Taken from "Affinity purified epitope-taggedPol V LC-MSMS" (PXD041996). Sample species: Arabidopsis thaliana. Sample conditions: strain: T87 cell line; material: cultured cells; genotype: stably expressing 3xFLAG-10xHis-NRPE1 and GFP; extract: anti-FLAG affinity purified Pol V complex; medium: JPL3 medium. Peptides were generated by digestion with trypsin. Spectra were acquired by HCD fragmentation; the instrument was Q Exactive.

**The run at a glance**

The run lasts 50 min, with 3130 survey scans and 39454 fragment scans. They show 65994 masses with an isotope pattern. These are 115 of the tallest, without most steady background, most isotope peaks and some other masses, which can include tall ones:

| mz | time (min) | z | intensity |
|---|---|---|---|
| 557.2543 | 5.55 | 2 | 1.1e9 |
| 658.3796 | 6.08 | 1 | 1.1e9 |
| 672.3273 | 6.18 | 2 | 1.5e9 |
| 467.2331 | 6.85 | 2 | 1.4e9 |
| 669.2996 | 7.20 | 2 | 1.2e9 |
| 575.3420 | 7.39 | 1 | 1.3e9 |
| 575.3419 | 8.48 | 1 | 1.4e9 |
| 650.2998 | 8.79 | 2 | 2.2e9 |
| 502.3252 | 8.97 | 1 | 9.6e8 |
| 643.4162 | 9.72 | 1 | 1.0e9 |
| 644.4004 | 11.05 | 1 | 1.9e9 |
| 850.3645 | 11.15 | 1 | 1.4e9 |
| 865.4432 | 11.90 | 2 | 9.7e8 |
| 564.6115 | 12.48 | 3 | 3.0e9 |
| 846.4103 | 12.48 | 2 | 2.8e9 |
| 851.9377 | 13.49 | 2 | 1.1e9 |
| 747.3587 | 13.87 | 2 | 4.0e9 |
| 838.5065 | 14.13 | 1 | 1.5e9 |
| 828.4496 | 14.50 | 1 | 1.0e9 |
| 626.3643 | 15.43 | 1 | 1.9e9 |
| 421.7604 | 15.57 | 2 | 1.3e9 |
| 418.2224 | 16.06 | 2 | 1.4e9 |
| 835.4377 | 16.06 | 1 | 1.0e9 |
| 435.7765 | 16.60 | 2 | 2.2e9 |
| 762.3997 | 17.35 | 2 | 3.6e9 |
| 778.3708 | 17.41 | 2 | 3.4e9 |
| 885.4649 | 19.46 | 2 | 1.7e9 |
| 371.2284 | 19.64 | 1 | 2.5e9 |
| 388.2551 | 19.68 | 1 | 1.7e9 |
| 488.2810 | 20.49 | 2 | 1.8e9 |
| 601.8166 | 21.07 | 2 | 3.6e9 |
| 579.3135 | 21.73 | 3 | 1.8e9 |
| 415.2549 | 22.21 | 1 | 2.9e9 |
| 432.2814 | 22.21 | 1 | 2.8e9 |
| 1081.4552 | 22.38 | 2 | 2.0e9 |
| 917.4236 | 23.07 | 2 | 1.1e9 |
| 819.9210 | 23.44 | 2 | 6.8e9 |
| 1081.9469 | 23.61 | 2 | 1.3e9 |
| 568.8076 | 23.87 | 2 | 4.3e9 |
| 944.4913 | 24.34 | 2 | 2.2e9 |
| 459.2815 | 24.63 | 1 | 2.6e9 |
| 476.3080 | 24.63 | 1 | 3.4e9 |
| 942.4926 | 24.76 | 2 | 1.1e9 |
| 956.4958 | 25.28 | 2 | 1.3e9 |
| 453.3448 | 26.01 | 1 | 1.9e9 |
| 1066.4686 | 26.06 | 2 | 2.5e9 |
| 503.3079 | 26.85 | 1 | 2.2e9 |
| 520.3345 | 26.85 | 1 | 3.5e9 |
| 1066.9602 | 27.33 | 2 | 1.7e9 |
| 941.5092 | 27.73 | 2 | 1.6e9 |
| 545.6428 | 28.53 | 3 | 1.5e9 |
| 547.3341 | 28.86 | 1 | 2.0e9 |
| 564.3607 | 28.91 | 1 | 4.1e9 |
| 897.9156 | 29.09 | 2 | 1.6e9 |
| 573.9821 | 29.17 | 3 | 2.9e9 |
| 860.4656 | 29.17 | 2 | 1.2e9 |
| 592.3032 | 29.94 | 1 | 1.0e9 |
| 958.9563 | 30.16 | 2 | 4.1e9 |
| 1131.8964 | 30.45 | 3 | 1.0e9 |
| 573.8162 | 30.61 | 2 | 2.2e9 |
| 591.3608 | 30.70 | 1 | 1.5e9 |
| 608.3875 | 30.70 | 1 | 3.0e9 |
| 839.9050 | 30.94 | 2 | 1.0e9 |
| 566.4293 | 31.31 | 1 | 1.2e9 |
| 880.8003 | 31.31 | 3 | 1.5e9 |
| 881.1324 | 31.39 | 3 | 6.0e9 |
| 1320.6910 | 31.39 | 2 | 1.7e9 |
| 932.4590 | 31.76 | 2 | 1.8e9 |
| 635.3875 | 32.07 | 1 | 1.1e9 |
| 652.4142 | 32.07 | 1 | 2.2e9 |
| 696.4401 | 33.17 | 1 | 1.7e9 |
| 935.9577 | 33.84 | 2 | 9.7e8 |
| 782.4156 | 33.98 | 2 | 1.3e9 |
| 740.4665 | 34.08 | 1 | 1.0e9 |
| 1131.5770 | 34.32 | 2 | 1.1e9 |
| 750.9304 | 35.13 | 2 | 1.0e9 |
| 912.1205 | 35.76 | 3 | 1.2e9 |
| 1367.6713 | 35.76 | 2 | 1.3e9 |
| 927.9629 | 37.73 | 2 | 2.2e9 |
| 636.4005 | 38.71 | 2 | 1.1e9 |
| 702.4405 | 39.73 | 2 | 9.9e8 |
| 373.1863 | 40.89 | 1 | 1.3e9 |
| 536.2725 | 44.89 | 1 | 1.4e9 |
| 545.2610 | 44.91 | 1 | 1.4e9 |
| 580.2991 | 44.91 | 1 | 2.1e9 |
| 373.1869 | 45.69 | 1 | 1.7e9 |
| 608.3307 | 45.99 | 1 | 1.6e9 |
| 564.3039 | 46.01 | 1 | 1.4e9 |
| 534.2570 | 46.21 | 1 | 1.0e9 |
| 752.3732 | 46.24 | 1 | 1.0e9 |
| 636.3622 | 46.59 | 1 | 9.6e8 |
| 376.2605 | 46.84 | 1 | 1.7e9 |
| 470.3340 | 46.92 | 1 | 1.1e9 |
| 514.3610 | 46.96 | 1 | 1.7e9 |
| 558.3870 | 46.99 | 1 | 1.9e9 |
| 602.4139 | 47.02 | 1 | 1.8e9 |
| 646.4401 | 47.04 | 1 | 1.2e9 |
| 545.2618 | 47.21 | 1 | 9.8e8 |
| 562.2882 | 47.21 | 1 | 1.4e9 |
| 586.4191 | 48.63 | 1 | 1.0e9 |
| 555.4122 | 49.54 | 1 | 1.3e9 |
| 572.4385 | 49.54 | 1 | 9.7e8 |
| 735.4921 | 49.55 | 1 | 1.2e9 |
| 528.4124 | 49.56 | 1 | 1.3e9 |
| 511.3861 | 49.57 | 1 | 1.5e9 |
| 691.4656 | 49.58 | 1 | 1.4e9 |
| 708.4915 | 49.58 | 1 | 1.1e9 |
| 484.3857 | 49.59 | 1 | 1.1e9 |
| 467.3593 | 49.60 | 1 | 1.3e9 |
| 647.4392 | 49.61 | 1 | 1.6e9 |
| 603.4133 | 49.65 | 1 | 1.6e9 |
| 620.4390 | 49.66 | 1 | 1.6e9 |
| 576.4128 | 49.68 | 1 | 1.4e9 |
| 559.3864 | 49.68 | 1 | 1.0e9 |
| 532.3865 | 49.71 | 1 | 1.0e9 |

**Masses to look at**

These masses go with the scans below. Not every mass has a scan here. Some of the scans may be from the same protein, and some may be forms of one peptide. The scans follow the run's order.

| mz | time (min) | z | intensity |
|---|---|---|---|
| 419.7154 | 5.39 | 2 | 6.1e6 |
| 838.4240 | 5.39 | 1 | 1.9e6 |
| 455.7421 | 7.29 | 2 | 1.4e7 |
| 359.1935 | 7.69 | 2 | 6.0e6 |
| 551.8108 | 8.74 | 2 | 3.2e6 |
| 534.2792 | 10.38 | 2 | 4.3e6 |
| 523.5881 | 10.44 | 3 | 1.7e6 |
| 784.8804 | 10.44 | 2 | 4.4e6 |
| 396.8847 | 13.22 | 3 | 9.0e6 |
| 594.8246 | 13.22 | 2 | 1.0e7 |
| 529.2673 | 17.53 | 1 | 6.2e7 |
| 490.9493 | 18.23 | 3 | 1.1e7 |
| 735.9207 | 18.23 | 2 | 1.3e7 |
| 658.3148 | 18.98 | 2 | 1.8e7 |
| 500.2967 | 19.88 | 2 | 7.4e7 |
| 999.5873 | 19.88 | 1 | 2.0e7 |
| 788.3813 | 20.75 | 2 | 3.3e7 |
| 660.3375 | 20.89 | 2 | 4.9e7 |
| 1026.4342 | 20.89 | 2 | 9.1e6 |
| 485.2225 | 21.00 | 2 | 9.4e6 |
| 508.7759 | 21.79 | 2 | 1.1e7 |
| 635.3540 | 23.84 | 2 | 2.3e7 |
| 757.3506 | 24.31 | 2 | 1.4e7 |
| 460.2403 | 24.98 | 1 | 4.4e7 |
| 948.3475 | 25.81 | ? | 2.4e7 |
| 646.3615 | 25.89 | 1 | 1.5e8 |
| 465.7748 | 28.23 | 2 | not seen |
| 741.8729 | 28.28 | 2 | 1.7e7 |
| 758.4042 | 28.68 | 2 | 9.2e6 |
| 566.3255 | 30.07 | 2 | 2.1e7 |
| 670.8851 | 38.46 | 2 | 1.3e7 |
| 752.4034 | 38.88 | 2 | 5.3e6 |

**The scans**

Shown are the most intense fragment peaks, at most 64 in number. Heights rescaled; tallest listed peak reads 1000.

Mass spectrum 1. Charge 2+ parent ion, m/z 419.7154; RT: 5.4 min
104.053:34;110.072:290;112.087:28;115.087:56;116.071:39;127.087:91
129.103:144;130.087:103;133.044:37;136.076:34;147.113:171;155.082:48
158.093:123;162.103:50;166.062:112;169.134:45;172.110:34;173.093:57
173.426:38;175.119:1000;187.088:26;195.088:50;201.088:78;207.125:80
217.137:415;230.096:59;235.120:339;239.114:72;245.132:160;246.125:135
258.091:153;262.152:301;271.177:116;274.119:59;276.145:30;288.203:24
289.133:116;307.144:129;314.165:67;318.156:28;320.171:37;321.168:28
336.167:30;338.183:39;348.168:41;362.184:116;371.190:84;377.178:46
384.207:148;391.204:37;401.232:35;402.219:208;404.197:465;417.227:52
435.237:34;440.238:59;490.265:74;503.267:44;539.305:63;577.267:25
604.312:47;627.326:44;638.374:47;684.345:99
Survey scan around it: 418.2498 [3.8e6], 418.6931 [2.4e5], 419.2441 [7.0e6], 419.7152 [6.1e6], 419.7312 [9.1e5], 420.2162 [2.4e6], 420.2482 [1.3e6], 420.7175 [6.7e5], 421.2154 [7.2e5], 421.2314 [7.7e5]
Hits:
1. GPGHIDSR - 95%
Protein: Insulin-degrading enzyme-like 1, peroxisomal (PXM16, O22941) (or a close relative)
Annotated peaks:
imm. H 110.072
imm. R-NH3 112.087
a2+ 127.087
b2+ 155.082
y1-NH3+ 158.093
y1+ 175.119
y2+ 262.152
y5++ 314.165
y3+ 377.178
y7++ 391.204
y4+ 490.265
b6+ 577.267
y5+ 627.326
y6+ 684.345
Another precursor seems to contribute: PHTVPC(cam)K [z=2] - y1+ 147.113, b2+ 235.120, y2+ 307.144, b3+ 336.167, y3+ 404.197, b4+ 435.237, y4+ 503.267, y5+ 604.312

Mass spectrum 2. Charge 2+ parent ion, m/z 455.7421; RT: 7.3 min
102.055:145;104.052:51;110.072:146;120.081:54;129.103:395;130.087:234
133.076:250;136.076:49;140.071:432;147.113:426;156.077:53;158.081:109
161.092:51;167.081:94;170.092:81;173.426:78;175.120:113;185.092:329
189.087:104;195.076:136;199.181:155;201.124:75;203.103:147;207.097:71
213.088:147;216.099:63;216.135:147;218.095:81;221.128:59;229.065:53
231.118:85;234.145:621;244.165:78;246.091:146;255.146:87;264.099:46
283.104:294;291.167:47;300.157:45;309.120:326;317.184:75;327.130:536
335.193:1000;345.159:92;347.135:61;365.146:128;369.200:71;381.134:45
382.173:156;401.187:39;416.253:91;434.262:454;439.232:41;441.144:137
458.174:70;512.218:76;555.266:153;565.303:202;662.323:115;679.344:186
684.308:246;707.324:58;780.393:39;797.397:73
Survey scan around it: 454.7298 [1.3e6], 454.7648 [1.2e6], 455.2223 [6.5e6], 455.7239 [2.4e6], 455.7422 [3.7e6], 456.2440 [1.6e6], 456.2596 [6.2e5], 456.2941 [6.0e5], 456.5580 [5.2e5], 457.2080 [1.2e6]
Hits:
1. LLEGEHGR - 90%
Protein: Indole-3-glycerol phosphate synthase, chloroplastic (IGPS, P49572)
Annotated peaks:
imm. E 102.055
imm. H 110.072
y1+ 175.120
a2+ 199.181
y3+ 369.200
y5+ 555.266
b6+ 679.344
y6+ 684.308
y7+ 797.397

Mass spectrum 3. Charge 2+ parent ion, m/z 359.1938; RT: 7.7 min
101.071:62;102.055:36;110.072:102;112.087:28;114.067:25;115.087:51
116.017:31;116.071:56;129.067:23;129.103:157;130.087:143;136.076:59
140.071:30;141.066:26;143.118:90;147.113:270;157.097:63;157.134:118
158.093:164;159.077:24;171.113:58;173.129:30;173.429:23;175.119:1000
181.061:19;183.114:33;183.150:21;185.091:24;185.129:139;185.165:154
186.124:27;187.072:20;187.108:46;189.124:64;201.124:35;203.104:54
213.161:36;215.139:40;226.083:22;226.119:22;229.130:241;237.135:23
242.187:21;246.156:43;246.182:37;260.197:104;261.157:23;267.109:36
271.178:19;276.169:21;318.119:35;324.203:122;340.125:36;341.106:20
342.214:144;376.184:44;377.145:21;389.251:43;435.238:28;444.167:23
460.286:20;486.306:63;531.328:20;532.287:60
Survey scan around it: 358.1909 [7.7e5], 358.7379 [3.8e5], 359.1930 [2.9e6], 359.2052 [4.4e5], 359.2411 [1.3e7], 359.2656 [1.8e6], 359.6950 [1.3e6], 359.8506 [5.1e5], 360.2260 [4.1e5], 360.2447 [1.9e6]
Hits:
1. IEVGGDK - 45%
Protein: Xylulose 5-phosphate/phosphate translocator, chloroplastic (XPT, Q9LF61), if the peptide is right
Annotated peaks:
imm. E 102.055
y1-H2O+ 129.103
y1-NH3+ 130.087
y1+ 147.113
a2+ 215.139
y4+ 376.184

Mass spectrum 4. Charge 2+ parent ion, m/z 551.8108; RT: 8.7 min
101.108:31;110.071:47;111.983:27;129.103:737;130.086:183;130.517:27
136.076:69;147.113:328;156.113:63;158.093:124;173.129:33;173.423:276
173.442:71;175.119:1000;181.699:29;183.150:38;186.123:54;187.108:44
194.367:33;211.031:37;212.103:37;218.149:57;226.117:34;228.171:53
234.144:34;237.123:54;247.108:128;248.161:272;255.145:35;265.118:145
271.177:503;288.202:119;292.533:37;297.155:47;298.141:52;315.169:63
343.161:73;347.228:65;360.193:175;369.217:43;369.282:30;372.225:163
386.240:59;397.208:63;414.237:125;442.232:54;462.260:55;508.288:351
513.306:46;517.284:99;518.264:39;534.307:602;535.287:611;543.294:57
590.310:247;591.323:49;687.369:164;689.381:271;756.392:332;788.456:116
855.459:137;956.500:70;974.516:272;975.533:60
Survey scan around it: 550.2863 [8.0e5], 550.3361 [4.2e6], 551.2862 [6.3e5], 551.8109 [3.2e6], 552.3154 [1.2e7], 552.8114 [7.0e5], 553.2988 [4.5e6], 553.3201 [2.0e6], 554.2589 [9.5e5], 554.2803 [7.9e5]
Hits:
1. KGEVVGADVTK - 99%
Protein: Thioredoxin O1, mitochondrial (At2g35010, O64764)
Annotated peaks:
a1+ 101.108
y1-H2O+ 129.103
y1-NH3+ 130.086
y1+ 147.113
b2+ 186.123
y2+ 248.161
b3-H2O+ 297.155
b3-NH3+ 298.141
b3+ 315.169
internal VGAD 343.161
y3+ 347.228
a4+ 386.240
b4-NH3+ 397.208
b4+ 414.237
y4+ 462.260
b5+ 513.306
precursor-NH3++ 543.294
y6+ 590.310
y7+ 689.381
b8+ 756.392
y8+ 788.456
b9+ 855.459
b10+ 956.500
y10+ 974.516

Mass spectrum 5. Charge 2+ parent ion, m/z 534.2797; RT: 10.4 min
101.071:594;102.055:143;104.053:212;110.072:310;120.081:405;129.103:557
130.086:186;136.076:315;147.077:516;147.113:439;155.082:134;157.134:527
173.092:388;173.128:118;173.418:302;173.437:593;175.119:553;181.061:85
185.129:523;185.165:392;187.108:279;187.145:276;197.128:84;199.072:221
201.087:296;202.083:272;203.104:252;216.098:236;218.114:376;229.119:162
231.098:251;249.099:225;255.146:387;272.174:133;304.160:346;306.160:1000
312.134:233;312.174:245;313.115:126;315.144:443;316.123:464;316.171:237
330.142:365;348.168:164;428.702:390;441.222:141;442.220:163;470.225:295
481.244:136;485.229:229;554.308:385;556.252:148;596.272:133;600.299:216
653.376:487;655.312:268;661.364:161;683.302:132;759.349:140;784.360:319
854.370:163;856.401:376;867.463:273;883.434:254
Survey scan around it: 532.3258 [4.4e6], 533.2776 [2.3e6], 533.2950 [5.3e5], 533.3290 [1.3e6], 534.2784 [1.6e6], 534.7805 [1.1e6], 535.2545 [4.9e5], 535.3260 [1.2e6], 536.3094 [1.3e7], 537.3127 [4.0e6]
Hits:
1. ALVEVHDER - 98%
Protein: Indole-3-glycerol phosphate synthase, chloroplastic (IGPS, P49572)
Annotated peaks:
imm. E 102.055
imm. H 110.072
a2+ 157.134
y1+ 175.119
b2+ 185.129
y2+ 304.160
y7++ 442.220
y4+ 556.252
y5+ 655.312
y6+ 784.360
y7+ 883.434

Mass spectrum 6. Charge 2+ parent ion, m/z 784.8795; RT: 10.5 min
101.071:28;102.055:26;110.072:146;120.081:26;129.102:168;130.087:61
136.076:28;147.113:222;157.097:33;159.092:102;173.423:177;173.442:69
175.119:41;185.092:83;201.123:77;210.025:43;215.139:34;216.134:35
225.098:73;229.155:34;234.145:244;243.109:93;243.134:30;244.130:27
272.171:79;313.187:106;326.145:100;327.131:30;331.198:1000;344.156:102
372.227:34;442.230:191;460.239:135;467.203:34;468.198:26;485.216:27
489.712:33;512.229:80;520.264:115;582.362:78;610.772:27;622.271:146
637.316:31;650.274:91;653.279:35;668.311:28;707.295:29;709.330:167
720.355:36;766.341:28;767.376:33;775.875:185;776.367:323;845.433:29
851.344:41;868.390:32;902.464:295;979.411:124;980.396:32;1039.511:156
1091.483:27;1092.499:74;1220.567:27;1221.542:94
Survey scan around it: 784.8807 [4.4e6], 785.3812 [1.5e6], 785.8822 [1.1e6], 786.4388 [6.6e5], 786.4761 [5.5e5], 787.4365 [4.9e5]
Hits:
1. QNTWHGGSQIEPSK - 99%
Protein: Protein SLOW WALKER 2 (SWA2, F4IDC2)
Annotated peaks:
a1+ 101.071
imm. E 102.055
imm. H 110.072
y1-H2O+ 129.102
y1-NH3+ 130.087
y1+ 147.113
internal PS-CO 157.097
imm. W 159.092
internal PS 185.092
internal IE-CO 215.139
y2-H2O+ 216.134
b2-H2O+ 225.098
y2+ 234.145
b2+ 243.109
internal IE 243.134
y3-H2O+ 313.187
b3-H2O+ 326.145
b3-NH3+ 327.131
y3+ 331.198
b3+ 344.156
y4-H2O+ 442.230
y4+ 460.239
b9-H2O++ 489.712
b4-H2O+ 512.229
y10++ 520.264
b11-H2O++ 610.772
b5-NH3+ 650.274
b12++ 668.311
b6-NH3+ 707.295
precursor-H2O++ 775.875
precursor-NH3++ 776.367
y8+ 845.433
b8-NH3+ 851.344
y9+ 902.464
b9-NH3+ 979.411
y10+ 1039.511
b10-H2O+ 1091.483
b10-NH3+ 1092.499
b11-H2O+ 1220.567
b11-NH3+ 1221.542

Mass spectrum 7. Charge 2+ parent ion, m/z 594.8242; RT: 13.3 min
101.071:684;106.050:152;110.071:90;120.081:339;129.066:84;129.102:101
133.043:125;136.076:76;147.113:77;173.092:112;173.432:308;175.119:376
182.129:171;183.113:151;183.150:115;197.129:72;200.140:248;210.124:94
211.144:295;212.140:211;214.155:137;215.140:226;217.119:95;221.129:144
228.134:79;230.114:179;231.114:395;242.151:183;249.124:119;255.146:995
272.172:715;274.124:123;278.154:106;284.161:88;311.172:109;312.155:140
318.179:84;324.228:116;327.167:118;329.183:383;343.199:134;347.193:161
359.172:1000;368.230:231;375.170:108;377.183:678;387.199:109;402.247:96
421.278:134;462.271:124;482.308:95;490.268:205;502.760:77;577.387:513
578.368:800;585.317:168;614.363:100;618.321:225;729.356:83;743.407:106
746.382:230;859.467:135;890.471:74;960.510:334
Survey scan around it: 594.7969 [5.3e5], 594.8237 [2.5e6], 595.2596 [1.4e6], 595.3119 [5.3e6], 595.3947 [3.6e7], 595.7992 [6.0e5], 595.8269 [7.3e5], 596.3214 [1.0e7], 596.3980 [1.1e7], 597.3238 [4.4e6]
Hits:
1. IANFEVKPDR - 90%
Protein: Insulin-degrading enzyme-like 1, peroxisomal (PXM16, O22941)
Annotated peaks:
imm. F 120.081
y1+ 175.119
y3+ 387.199
y8++ 502.760
y5+ 614.363
y6+ 743.407
y7+ 890.471

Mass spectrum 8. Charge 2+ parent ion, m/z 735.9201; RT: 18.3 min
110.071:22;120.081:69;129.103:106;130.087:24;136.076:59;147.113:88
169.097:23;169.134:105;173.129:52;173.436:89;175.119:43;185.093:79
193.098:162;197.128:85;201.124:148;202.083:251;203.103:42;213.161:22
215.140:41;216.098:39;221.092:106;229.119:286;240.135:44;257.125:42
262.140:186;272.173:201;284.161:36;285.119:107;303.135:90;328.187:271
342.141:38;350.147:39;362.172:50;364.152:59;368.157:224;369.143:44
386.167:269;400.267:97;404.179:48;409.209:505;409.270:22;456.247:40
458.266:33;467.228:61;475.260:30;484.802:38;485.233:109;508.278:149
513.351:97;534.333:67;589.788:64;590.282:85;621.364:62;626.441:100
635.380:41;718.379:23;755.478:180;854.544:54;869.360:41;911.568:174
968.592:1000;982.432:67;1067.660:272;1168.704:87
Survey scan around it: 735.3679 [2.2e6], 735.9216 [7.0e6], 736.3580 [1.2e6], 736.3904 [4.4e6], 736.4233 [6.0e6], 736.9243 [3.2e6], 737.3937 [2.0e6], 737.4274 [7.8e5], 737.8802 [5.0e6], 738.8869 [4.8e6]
Hits:
1. SNTTVGGVEILKPR - 99%
Protein: Insulin-degrading enzyme-like 1, peroxisomal (PXM16, O22941)
Annotated peaks:
internal TV-CO 173.129
y1+ 175.119
internal TT-H2O 185.093
internal TV 201.124
b2+ 202.083
internal TT 203.103
internal NT 216.098
internal VE 229.119
y2+ 272.173
b3-H2O+ 285.119
b3+ 303.135
b4-H2O+ 386.167
y3+ 400.267
b4+ 404.179
y9++ 484.802
b5-H2O+ 485.233
y4+ 513.351
y10++ 534.333
y5+ 626.441
y12++ 635.380
y6+ 755.478
y7+ 854.544
y8+ 911.568
y9+ 968.592
y10+ 1067.660
y11+ 1168.704

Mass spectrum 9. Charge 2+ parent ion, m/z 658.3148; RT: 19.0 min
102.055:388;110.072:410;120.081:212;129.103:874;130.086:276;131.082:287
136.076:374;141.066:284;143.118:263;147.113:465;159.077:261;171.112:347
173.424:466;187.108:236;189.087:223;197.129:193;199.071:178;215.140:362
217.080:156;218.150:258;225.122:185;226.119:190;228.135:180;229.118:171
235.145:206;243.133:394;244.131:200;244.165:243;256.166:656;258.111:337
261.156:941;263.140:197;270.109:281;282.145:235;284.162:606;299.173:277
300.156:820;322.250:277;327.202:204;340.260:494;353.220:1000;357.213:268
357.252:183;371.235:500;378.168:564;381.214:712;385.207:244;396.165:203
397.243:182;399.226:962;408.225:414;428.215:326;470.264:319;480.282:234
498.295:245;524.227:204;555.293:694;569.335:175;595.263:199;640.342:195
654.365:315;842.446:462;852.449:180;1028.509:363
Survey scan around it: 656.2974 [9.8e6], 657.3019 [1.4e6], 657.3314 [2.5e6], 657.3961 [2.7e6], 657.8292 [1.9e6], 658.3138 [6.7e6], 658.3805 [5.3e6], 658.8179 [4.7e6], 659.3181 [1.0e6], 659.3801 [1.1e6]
Hits:
1. ANDYSAAVDVYK - 60%
Protein: N-terminal acetyltransferase B complex auxiliary subunit NAA25 (NAA25, F4KEY9), if the peptide is right
Annotated peaks:
y1-H2O+ 129.103
y1-NH3+ 130.086
imm. Y 136.076
y1+ 147.113
y8+ 852.449

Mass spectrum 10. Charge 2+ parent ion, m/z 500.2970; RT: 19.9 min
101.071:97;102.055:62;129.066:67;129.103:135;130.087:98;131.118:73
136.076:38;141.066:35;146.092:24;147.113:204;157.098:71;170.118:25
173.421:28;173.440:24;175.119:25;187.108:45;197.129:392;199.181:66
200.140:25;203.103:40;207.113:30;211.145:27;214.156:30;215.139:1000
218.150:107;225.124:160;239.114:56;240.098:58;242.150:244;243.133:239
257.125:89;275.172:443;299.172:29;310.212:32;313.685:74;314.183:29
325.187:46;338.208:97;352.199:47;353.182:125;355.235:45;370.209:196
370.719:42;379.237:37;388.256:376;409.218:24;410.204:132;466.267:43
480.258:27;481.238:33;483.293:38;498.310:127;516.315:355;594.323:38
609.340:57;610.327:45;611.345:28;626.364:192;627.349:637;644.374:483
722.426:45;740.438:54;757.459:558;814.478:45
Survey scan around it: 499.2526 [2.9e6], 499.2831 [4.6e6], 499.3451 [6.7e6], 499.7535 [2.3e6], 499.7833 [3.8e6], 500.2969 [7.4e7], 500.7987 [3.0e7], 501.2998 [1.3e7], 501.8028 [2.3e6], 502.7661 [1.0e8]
Hits:
1. ELLQQLGAK - 99%
Protein: Glutaredoxin-C2 (GRXC2, Q9FNE2)
Annotated peaks:
imm. Q 101.071
a1+ 102.055
internal GA 129.066
y1-H2O+ 129.103
y1-NH3+ 130.087
y1+ 147.113
y2-H2O+ 200.140
internal LQ-CO 214.156
a2+ 215.139
y2+ 218.150
b2-H2O+ 225.124
internal LQ 242.150
b2+ 243.133
internal QQ 257.125
y3+ 275.172
internal QLG 299.172
b3-H2O+ 338.208
internal LLQ 355.235
internal LQQ 370.209
y7-NH3++ 370.719
y7++ 379.237
y4+ 388.256
b4-H2O+ 466.267
internal LLQQ 483.293
y5+ 516.315
b5-H2O+ 594.323
y6-NH3+ 627.349
y6+ 644.374
y7-NH3+ 740.438
y7+ 757.459

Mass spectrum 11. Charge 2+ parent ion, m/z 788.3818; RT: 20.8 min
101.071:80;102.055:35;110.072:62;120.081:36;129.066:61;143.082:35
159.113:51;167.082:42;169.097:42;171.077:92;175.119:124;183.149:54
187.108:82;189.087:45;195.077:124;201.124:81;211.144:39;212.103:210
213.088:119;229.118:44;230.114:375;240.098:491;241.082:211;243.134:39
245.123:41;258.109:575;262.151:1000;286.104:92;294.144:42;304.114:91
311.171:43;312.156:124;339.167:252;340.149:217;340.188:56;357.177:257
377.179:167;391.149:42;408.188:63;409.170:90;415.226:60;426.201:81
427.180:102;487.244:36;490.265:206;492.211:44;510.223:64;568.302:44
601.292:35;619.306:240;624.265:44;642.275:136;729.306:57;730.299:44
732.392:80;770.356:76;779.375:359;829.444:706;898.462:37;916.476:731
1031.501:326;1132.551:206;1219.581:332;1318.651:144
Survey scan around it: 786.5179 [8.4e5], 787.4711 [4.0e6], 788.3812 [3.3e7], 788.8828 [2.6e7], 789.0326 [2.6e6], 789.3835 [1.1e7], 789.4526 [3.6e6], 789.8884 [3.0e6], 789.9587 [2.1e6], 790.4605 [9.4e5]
Hits:
1. QEVSTDSPIELDSR - 99%
Protein: Protein SLOW WALKER 2 (SWA2, F4IDC2)
Annotated peaks:
a1+ 101.071
imm. E 102.055
internal VS-CO 159.113
internal VS-H2O 169.097
internal ST-H2O 171.077
y1+ 175.119
internal PI-CO 183.149
internal VS 187.108
internal ST 189.087
internal EV-CO 201.124
internal PI 211.144
internal EV 229.118
a2+ 230.114
b2-H2O+ 240.098
b2-NH3+ 241.082
internal IE 243.134
y2-NH3+ 245.123
b2+ 258.109
y2+ 262.151
internal STD-H2O 286.104
internal STD 304.114
b3-H2O+ 339.167
b3-NH3+ 340.149
internal PIE 340.188
b3+ 357.177
y3+ 377.179
internal STDS 391.149
y7++ 415.226
b4-H2O+ 426.201
b4-NH3+ 427.180
y4+ 490.265
internal PIELD 568.302
y5-H2O+ 601.292
y5+ 619.306
b6-H2O+ 642.275
b7-H2O+ 729.306
y6+ 732.392
precursor-H2O++ 779.375
y7+ 829.444
y8-H2O+ 898.462
y8+ 916.476
y9+ 1031.501
y10+ 1132.551
y11+ 1219.581
y12+ 1318.651

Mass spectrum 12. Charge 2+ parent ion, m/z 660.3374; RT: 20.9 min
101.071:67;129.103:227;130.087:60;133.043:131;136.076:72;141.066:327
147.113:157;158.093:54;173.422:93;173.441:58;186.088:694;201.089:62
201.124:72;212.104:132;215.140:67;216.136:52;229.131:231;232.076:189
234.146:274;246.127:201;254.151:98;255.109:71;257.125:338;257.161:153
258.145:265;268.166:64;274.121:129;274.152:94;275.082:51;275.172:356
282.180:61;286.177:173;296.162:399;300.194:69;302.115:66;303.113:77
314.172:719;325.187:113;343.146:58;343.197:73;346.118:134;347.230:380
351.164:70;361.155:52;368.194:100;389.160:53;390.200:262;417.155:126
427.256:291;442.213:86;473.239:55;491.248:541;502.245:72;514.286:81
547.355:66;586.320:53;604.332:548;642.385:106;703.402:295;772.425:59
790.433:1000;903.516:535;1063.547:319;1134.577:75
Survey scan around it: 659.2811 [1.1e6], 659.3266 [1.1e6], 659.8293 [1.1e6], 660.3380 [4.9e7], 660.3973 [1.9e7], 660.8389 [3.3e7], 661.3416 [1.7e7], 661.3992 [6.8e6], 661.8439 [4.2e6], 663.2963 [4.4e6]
Hits:
1. GGAAC(cam)LSVLTDQK - 99%
Protein: Indole-3-glycerol phosphate synthase, chloroplastic (IGPS, P49572)
Annotated peaks:
imm. Q 101.071
y1-H2O+ 129.103
y1-NH3+ 130.087
imm. C(cam) 133.043
y1+ 147.113
a3+ 158.093
b3+ 186.088
internal LS 201.124
internal LT 215.140
a4+ 229.131
internal AC(cam) 232.076
internal C(cam)L-CO 246.127
b4+ 257.125
y2-H2O+ 257.161
y2-NH3+ 258.145
internal C(cam)L 274.121
y2+ 275.172
internal LSV-H2O 282.180
internal LSV 300.194
internal AAC(cam) 303.113
internal C(cam)LS-H2O 343.146
y6-H2O++ 343.197
internal C(cam)LS 361.155
a5+ 389.160
y3+ 390.200
b5+ 417.155
y4-H2O+ 473.239
y4+ 491.248
y5-H2O+ 586.320
y5+ 604.332
y6+ 703.402
y7-H2O+ 772.425
y7+ 790.433
y8+ 903.516
y9+ 1063.547
y10+ 1134.577

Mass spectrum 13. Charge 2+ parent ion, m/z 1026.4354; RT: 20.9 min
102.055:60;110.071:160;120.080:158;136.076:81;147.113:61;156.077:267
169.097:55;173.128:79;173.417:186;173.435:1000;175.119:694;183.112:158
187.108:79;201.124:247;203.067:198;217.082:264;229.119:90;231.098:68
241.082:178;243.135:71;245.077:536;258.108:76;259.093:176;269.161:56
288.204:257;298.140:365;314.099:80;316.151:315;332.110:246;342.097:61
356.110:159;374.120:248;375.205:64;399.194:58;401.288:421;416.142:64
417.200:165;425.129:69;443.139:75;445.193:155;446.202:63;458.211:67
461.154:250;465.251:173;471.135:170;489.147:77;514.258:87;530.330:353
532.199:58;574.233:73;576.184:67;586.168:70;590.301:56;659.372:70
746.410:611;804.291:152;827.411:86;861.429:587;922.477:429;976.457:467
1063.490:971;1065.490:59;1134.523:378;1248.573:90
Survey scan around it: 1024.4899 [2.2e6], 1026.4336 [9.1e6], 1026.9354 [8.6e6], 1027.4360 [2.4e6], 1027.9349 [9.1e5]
Hits:
1. LSDEEDDNASDDSEELIR - 99%
Protein: Protein SLOW WALKER 2 (SWA2, F4IDC2)
Annotated peaks:
imm. E 102.055
a2+ 173.128
y1+ 175.119
b2-H2O+ 183.112
b2+ 201.124
internal SD 203.067
internal SE 217.082
internal EE-CO 231.098
internal EE-H2O 241.082
internal EL 243.135
internal DE 245.077
internal EE 259.093
y2+ 288.204
b3-H2O+ 298.140
internal SDE-H2O 314.099
b3+ 316.151
internal SDE 332.110
internal DEE-H2O 356.110
internal DEE 374.120
y3+ 401.288
internal DDNA 416.142
a4+ 417.200
b4+ 445.193
internal SDEE 461.154
internal DEED 489.147
y4+ 530.330
b5+ 574.233
y5+ 659.372
y6+ 746.410
b7+ 804.291
y7+ 861.429
y8+ 976.457
y9+ 1063.490
y10+ 1134.523
y11+ 1248.573

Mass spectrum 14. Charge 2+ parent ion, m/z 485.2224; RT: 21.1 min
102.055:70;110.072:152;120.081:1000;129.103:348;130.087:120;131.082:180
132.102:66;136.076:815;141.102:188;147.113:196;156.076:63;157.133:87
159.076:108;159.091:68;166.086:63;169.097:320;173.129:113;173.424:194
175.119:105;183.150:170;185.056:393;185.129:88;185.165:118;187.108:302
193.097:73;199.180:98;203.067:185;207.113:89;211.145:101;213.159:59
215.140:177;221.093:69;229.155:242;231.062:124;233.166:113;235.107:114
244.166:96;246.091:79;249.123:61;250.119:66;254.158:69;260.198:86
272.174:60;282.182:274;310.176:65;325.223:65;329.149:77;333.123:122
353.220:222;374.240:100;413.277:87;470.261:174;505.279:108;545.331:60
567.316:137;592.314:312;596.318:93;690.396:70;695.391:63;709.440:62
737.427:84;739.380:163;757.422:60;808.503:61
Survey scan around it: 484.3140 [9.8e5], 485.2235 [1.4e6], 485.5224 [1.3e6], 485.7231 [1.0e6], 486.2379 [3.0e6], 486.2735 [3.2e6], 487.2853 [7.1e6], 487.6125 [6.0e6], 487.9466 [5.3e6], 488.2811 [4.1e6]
Hits:
1. DDFSMNIK - 99%
Protein: Insulin-degrading enzyme-like 1, peroxisomal (PXM16, O22941)
Annotated peaks:
imm. F 120.081
y1-H2O+ 129.103
y1-NH3+ 130.087
y1+ 147.113
a2+ 203.067
b2+ 231.062
y2+ 260.198
internal SMN 333.123
y3+ 374.240
y4+ 505.279
y5+ 592.314
y6+ 739.380

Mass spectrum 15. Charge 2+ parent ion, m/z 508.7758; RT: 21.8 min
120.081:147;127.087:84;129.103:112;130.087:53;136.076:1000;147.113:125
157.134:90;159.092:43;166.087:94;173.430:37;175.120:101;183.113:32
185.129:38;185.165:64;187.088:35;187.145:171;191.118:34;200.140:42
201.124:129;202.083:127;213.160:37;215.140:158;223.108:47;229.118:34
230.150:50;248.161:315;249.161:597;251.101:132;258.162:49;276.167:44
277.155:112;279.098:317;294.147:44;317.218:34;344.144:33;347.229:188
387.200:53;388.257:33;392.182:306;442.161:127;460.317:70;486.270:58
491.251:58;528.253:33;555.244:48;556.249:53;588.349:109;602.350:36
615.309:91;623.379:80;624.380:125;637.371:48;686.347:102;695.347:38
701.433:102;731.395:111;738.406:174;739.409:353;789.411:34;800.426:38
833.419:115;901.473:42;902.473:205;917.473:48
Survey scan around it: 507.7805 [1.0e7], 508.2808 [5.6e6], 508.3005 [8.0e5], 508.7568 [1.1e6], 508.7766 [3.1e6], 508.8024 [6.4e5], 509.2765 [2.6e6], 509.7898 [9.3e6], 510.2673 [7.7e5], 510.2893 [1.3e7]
Hits:
1. VWEDVAGIK - 90%
Protein: AT4G16770 protein (At4g16770, C0Z2M1)
Annotated peaks:
y1-H2O+ 129.103
y1-NH3+ 130.087
y1+ 147.113
imm. W 159.092
a2+ 258.162
y3+ 317.218
a3+ 387.200
y4+ 388.257
y6+ 602.350
y7+ 731.395
y8+ 917.473
Another precursor seems to contribute: LYDYLVTK [z=2] - y2+ 248.161, b2+ 277.155, y3+ 347.229, b3+ 392.182, y4+ 460.317, b4+ 555.244, y5+ 623.379, y6+ 738.406, y7+ 901.473

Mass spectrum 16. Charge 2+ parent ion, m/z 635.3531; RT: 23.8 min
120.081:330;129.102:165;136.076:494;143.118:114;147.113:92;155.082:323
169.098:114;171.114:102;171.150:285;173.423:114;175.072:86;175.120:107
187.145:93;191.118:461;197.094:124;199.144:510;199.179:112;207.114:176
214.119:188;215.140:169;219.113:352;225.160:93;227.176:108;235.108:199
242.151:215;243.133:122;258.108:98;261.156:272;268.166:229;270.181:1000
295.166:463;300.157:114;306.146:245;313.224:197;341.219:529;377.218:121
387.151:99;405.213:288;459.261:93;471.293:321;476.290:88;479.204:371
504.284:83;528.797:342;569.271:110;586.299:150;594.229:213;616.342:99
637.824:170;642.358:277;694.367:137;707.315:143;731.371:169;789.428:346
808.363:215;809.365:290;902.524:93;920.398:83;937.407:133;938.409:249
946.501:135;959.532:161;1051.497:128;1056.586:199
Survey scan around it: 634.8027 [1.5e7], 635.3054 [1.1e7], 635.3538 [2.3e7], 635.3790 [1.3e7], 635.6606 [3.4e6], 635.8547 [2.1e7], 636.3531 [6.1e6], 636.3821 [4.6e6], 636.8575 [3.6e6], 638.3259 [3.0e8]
Hits:
1. VNPGLFGNPINK - 99%
Protein: At5g12410 (At5g12410, Q94CK1)
Annotated peaks:
imm. F 120.081
y1-H2O+ 129.102
y1+ 147.113
b2-NH3+ 197.094
b2+ 214.119
y2+ 261.156
internal PGL 268.166
y4+ 471.293
y10++ 528.797
internal PGLFGN 586.299
y6+ 642.358
y7+ 789.428
y9+ 959.532
y10+ 1056.586

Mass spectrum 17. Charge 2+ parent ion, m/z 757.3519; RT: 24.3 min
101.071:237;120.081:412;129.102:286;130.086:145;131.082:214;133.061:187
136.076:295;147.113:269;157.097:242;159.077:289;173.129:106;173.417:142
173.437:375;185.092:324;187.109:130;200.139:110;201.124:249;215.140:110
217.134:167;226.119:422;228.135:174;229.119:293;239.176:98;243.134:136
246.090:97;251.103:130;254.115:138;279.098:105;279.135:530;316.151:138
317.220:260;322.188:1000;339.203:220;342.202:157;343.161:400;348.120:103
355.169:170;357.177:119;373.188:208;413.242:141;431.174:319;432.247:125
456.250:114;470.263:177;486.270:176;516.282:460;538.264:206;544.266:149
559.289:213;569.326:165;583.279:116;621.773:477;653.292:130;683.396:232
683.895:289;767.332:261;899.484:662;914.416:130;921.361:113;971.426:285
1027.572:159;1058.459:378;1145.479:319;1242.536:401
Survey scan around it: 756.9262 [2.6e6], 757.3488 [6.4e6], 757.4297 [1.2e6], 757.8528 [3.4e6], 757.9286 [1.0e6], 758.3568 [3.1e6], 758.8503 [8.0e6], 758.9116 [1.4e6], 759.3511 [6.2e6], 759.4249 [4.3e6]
Hits:
1. SALPSSGFNDTDFR - 99%
Protein: Protein SLOW WALKER 2 (SWA2, F4IDC2)
Annotated peaks:
imm. F 120.081
a2+ 131.082
b2+ 159.077
y2+ 322.188
b5+ 456.250
y4+ 538.264
y11++ 621.773
y5+ 653.292
y6+ 767.332
y7+ 914.416
y8+ 971.426
y9+ 1058.459
y10+ 1145.479
y11+ 1242.536

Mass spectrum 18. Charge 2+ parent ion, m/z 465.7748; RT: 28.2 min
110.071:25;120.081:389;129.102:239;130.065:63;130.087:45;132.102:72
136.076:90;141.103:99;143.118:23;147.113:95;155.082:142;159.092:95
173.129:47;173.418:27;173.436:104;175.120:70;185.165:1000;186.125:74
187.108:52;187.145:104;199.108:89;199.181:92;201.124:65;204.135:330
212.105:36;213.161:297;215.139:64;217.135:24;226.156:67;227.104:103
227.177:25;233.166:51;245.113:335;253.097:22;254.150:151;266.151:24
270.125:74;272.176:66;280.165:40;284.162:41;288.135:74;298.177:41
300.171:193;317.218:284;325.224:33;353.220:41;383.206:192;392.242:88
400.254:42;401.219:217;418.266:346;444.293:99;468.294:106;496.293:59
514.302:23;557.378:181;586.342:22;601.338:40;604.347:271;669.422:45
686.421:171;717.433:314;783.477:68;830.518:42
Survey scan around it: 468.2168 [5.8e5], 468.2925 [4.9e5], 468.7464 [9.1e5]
Hits:
1. FPELGLVR - 85%
Annotated peaks:
imm. F 120.081
y1+ 175.120
a2+ 217.135
y7++ 392.242
y4+ 444.293
y5+ 557.378
y6+ 686.421
y7+ 783.477

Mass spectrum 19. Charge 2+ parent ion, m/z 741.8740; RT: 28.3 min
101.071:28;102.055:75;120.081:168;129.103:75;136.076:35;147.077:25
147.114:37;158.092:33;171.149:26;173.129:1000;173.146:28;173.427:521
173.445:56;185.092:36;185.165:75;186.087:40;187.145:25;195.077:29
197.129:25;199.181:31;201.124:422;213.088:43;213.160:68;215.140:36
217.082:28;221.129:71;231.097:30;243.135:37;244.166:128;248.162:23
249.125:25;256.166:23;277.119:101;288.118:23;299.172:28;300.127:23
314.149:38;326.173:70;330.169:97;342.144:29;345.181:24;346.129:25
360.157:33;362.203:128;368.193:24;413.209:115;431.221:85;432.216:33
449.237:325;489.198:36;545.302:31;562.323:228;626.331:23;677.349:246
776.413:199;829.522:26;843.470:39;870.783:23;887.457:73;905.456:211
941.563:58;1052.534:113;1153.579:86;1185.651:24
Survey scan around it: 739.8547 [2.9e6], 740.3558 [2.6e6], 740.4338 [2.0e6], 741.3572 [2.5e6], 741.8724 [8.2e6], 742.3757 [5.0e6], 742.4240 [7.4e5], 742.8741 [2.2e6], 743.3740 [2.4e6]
Hits:
1. SLETFEVDISNTK - 99%
Protein: Indole-3-glycerol phosphate synthase, chloroplastic (IGPS, P49572)
Annotated peaks:
imm. E 102.055
imm. F 120.081
y1-H2O+ 129.103
y1+ 147.114
a2+ 173.129
b2+ 201.124
internal ET-H2O 213.088
internal LE-CO 215.140
internal TF-CO 221.129
internal ET 231.097
internal LE 243.135
y2+ 248.162
internal TF 249.125
internal FE 277.119
b3+ 330.169
y3-NH3+ 345.181
y3+ 362.203
b4-H2O+ 413.209
b4+ 431.221
y4-NH3+ 432.216
y4+ 449.237
y5-NH3+ 545.302
y5+ 562.323
y6+ 677.349
y7+ 776.413
y8-H2O+ 887.457
y8+ 905.456
y9+ 1052.534
y10+ 1153.579

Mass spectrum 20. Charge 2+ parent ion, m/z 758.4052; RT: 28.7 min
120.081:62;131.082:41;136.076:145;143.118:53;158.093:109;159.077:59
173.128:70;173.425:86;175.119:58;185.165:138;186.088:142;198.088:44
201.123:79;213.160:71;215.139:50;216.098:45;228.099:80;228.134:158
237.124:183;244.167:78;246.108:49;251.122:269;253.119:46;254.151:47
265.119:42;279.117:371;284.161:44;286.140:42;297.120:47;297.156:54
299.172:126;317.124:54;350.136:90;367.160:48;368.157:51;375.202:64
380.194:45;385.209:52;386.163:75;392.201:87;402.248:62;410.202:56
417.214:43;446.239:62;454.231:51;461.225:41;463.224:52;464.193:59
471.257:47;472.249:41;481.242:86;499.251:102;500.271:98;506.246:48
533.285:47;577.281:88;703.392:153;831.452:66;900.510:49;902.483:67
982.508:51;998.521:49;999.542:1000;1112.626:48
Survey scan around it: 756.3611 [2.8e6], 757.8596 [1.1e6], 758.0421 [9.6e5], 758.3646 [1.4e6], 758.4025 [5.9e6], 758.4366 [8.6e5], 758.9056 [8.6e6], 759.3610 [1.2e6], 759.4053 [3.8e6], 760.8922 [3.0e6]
Hits:
1. ASGTSLPAQGLMGLGR - 99%
Protein: Peptidase A1 domain-containing protein (At3g54400, A0A384KZH7)
Annotated peaks:
a2+ 131.082
y1-NH3+ 158.093
b2+ 159.077
y1+ 175.119
b3-H2O+ 198.088
b3+ 216.098
internal SGT-H2O 228.099
internal GLG 228.134
internal SGT 246.108
internal PAQ 297.156
internal QGL 299.172
y4+ 402.248
b6-H2O+ 499.251
y10++ 500.271
y5+ 533.285
y7+ 703.392
y8+ 831.452
y9+ 902.483
y10-NH3+ 982.508
y10+ 999.542
y11+ 1112.626

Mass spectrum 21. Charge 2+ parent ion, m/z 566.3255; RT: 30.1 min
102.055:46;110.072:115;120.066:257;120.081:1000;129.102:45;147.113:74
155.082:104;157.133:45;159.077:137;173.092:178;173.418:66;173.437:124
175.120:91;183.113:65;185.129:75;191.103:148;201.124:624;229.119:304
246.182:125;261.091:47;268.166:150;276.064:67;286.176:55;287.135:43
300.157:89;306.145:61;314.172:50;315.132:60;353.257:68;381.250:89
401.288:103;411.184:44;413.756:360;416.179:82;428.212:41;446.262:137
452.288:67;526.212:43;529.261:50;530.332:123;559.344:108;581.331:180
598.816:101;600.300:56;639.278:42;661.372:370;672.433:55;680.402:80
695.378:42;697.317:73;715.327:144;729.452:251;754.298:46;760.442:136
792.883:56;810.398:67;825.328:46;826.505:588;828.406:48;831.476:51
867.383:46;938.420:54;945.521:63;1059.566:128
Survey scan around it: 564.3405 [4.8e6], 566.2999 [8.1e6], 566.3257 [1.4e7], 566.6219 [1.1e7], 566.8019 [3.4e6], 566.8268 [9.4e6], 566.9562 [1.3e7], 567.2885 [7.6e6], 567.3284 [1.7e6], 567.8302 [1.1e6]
Hits:
1. TGFPGLIAEVK - 99%
Protein: Indole-3-glycerol phosphate synthase, chloroplastic (IGPS, P49572)
Annotated peaks:
imm. E 102.055
imm. F 120.081
y1-H2O+ 129.102
y1+ 147.113
b2+ 159.077
y2+ 246.182
internal PGL 268.166
internal AEV 300.157
b3+ 306.145
internal IAE 314.172
internal PGLI 381.250
y8++ 413.756
y4+ 446.262
internal PGLIA 452.288
y5+ 559.344
internal PGLIAE 581.331
y6+ 672.433
y7+ 729.452
y8+ 826.505

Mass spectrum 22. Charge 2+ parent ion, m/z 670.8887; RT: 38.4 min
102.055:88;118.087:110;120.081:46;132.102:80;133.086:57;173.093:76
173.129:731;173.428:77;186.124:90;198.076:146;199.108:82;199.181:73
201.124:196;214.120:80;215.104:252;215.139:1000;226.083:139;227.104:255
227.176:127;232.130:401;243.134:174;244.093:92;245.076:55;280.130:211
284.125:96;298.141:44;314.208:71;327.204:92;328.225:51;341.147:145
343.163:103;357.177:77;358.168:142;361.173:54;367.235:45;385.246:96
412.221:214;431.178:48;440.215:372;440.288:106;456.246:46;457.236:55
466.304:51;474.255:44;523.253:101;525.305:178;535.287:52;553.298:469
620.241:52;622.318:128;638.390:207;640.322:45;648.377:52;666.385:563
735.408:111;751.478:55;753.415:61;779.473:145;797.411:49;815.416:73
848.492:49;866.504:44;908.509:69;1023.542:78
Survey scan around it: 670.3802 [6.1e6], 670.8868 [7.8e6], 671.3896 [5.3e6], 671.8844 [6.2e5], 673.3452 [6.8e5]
Hits:
1. TVLAVTDDVVLPV - 99%
Protein: Anamorsin homolog (At5g18400, Q8L7Z3)
Annotated peaks:
y1+ 118.087
a2+ 173.129
b2+ 201.124
y2+ 215.139
b3+ 314.208
y3+ 328.225
b4-H2O+ 367.235
b4+ 385.246
internal VTDD 431.178
b5-H2O+ 466.304
b8-H2O+ 797.411
b8+ 815.416

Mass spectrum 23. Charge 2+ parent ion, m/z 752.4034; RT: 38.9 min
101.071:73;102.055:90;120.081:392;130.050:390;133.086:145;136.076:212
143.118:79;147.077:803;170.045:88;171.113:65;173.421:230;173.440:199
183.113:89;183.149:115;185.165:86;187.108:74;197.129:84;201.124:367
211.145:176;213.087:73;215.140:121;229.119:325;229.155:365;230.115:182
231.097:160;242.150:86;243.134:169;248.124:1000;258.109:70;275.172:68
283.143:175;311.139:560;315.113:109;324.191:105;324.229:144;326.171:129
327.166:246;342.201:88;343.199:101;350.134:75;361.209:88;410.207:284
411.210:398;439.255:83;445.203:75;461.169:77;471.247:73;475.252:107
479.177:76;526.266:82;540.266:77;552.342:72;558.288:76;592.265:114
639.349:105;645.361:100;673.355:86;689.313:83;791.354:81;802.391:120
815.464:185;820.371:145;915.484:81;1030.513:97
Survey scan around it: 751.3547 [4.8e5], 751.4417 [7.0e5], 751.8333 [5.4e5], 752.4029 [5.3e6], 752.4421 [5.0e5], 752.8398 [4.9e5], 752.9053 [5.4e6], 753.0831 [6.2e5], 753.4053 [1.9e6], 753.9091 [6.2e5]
Hits:
1. EVIESFDPLIITQ - 99%
Protein: Anamorsin homolog (At5g18400, Q8L7Z3)
Annotated peaks:
imm. Q 101.071
a1+ 102.055
imm. F 120.081
y1-NH3+ 130.050
y1+ 147.077
internal PL-CO 183.149
internal IT-H2O 197.129
a2+ 201.124
internal PL 211.145
internal DP 213.087
internal IT 215.140
b2+ 229.119
y2-H2O+ 230.115
y2-NH3+ 231.097
internal IE 243.134
y2+ 248.124
b3-H2O+ 324.191
internal PLI 324.229
internal DPL 326.171
b3+ 342.201
y3-H2O+ 343.199
internal SFD 350.134
y3+ 361.209
internal DPLI 439.255
b4+ 471.247
internal ESFD 479.177
b5-H2O+ 540.266
b7+ 820.371
b9+ 1030.513

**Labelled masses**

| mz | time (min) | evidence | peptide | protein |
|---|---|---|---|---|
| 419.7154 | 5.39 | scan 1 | GPGHIDSR | PXM16 (or a close relative) |
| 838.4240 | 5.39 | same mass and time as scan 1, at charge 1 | GPGHIDSR | PXM16 (or a close relative) |
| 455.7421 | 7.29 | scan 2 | LLEGEHGR | IGPS |
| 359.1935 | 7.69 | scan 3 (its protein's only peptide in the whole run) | IEVGGDK (only a guess) | XPT, if the peptide is right (rests on one peptide) |
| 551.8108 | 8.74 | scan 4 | KGEVVGADVTK | At2g35010 |
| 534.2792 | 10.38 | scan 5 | ALVEVHDER | IGPS |
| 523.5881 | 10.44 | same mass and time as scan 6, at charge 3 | QNTWHGGSQIEPSK | SWA2 |
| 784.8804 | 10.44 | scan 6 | QNTWHGGSQIEPSK | SWA2 |
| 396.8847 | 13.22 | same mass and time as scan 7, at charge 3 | IANFEVKPDR | PXM16 |
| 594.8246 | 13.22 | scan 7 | IANFEVKPDR | PXM16 |
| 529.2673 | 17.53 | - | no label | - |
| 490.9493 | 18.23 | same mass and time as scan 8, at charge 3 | SNTTVGGVEILKPR | PXM16 |
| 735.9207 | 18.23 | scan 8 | SNTTVGGVEILKPR | PXM16 |
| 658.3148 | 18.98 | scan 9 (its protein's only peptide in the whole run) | ANDYSAAVDVYK (uncertain) | NAA25, if the peptide is right (rests on one peptide) |
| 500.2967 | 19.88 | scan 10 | ELLQQLGAK | GRXC2 |
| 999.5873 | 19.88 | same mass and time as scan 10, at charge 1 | ELLQQLGAK | GRXC2 |
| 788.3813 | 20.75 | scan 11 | QEVSTDSPIELDSR | SWA2 |
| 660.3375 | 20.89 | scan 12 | GGAAC(cam)LSVLTDQK | IGPS |
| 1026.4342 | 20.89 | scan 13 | LSDEEDDNASDDSEELIR | SWA2 |
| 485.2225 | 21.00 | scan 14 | DDFSMNIK | PXM16 |
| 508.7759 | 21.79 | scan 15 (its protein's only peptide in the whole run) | VWEDVAGIK | AT4G16770 protein (C0Z2M1) (rests on one peptide) |
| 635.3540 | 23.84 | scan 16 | VNPGLFGNPINK | At5g12410 (Q94CK1) |
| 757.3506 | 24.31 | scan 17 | SALPSSGFNDTDFR | SWA2 |
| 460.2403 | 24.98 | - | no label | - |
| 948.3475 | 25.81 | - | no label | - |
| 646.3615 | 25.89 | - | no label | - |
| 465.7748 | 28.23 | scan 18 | FPELGLVR | - |
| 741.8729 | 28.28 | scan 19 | SLETFEVDISNTK | IGPS |
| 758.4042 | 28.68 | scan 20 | ASGTSLPAQGLMGLGR | Peptidase A1 domain-containing protein (A0A384KZH7) |
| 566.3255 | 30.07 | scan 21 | TGFPGLIAEVK | IGPS |
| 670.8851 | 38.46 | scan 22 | TVLAVTDDVVLPV | At5g18400 |
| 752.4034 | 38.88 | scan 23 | EVIESFDPLIITQ | At5g18400 |

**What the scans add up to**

- Scans 1, 7, 8 and 14: 4 peptides of Insulin-degrading enzyme-like 1, peroxisomal (PXM16, O22941). These scans cover residues 6-19, 609-618, 764-771 and 820-827 of its 970 residues. 1 of the peptides could also come from a close relative.
- Scans 2, 5, 12, 19 and 21: 5 peptides of Indole-3-glycerol phosphate synthase, chloroplastic (IGPS, P49572). These scans cover residues 177-187, 212-224, 294-302, 322-334 and 336-343 of its 402 residues.
- Scans 6, 11, 13 and 17: 4 peptides of Protein SLOW WALKER 2 (SWA2, F4IDC2). These scans cover residues 32-45, 464-477, 686-703 and 806-819 of its 1043 residues.
- Scans 22 and 23: 2 peptides of Anamorsin homolog (At5g18400, Q8L7Z3). These scans cover residues 9-21 and 34-46 of its 272 residues.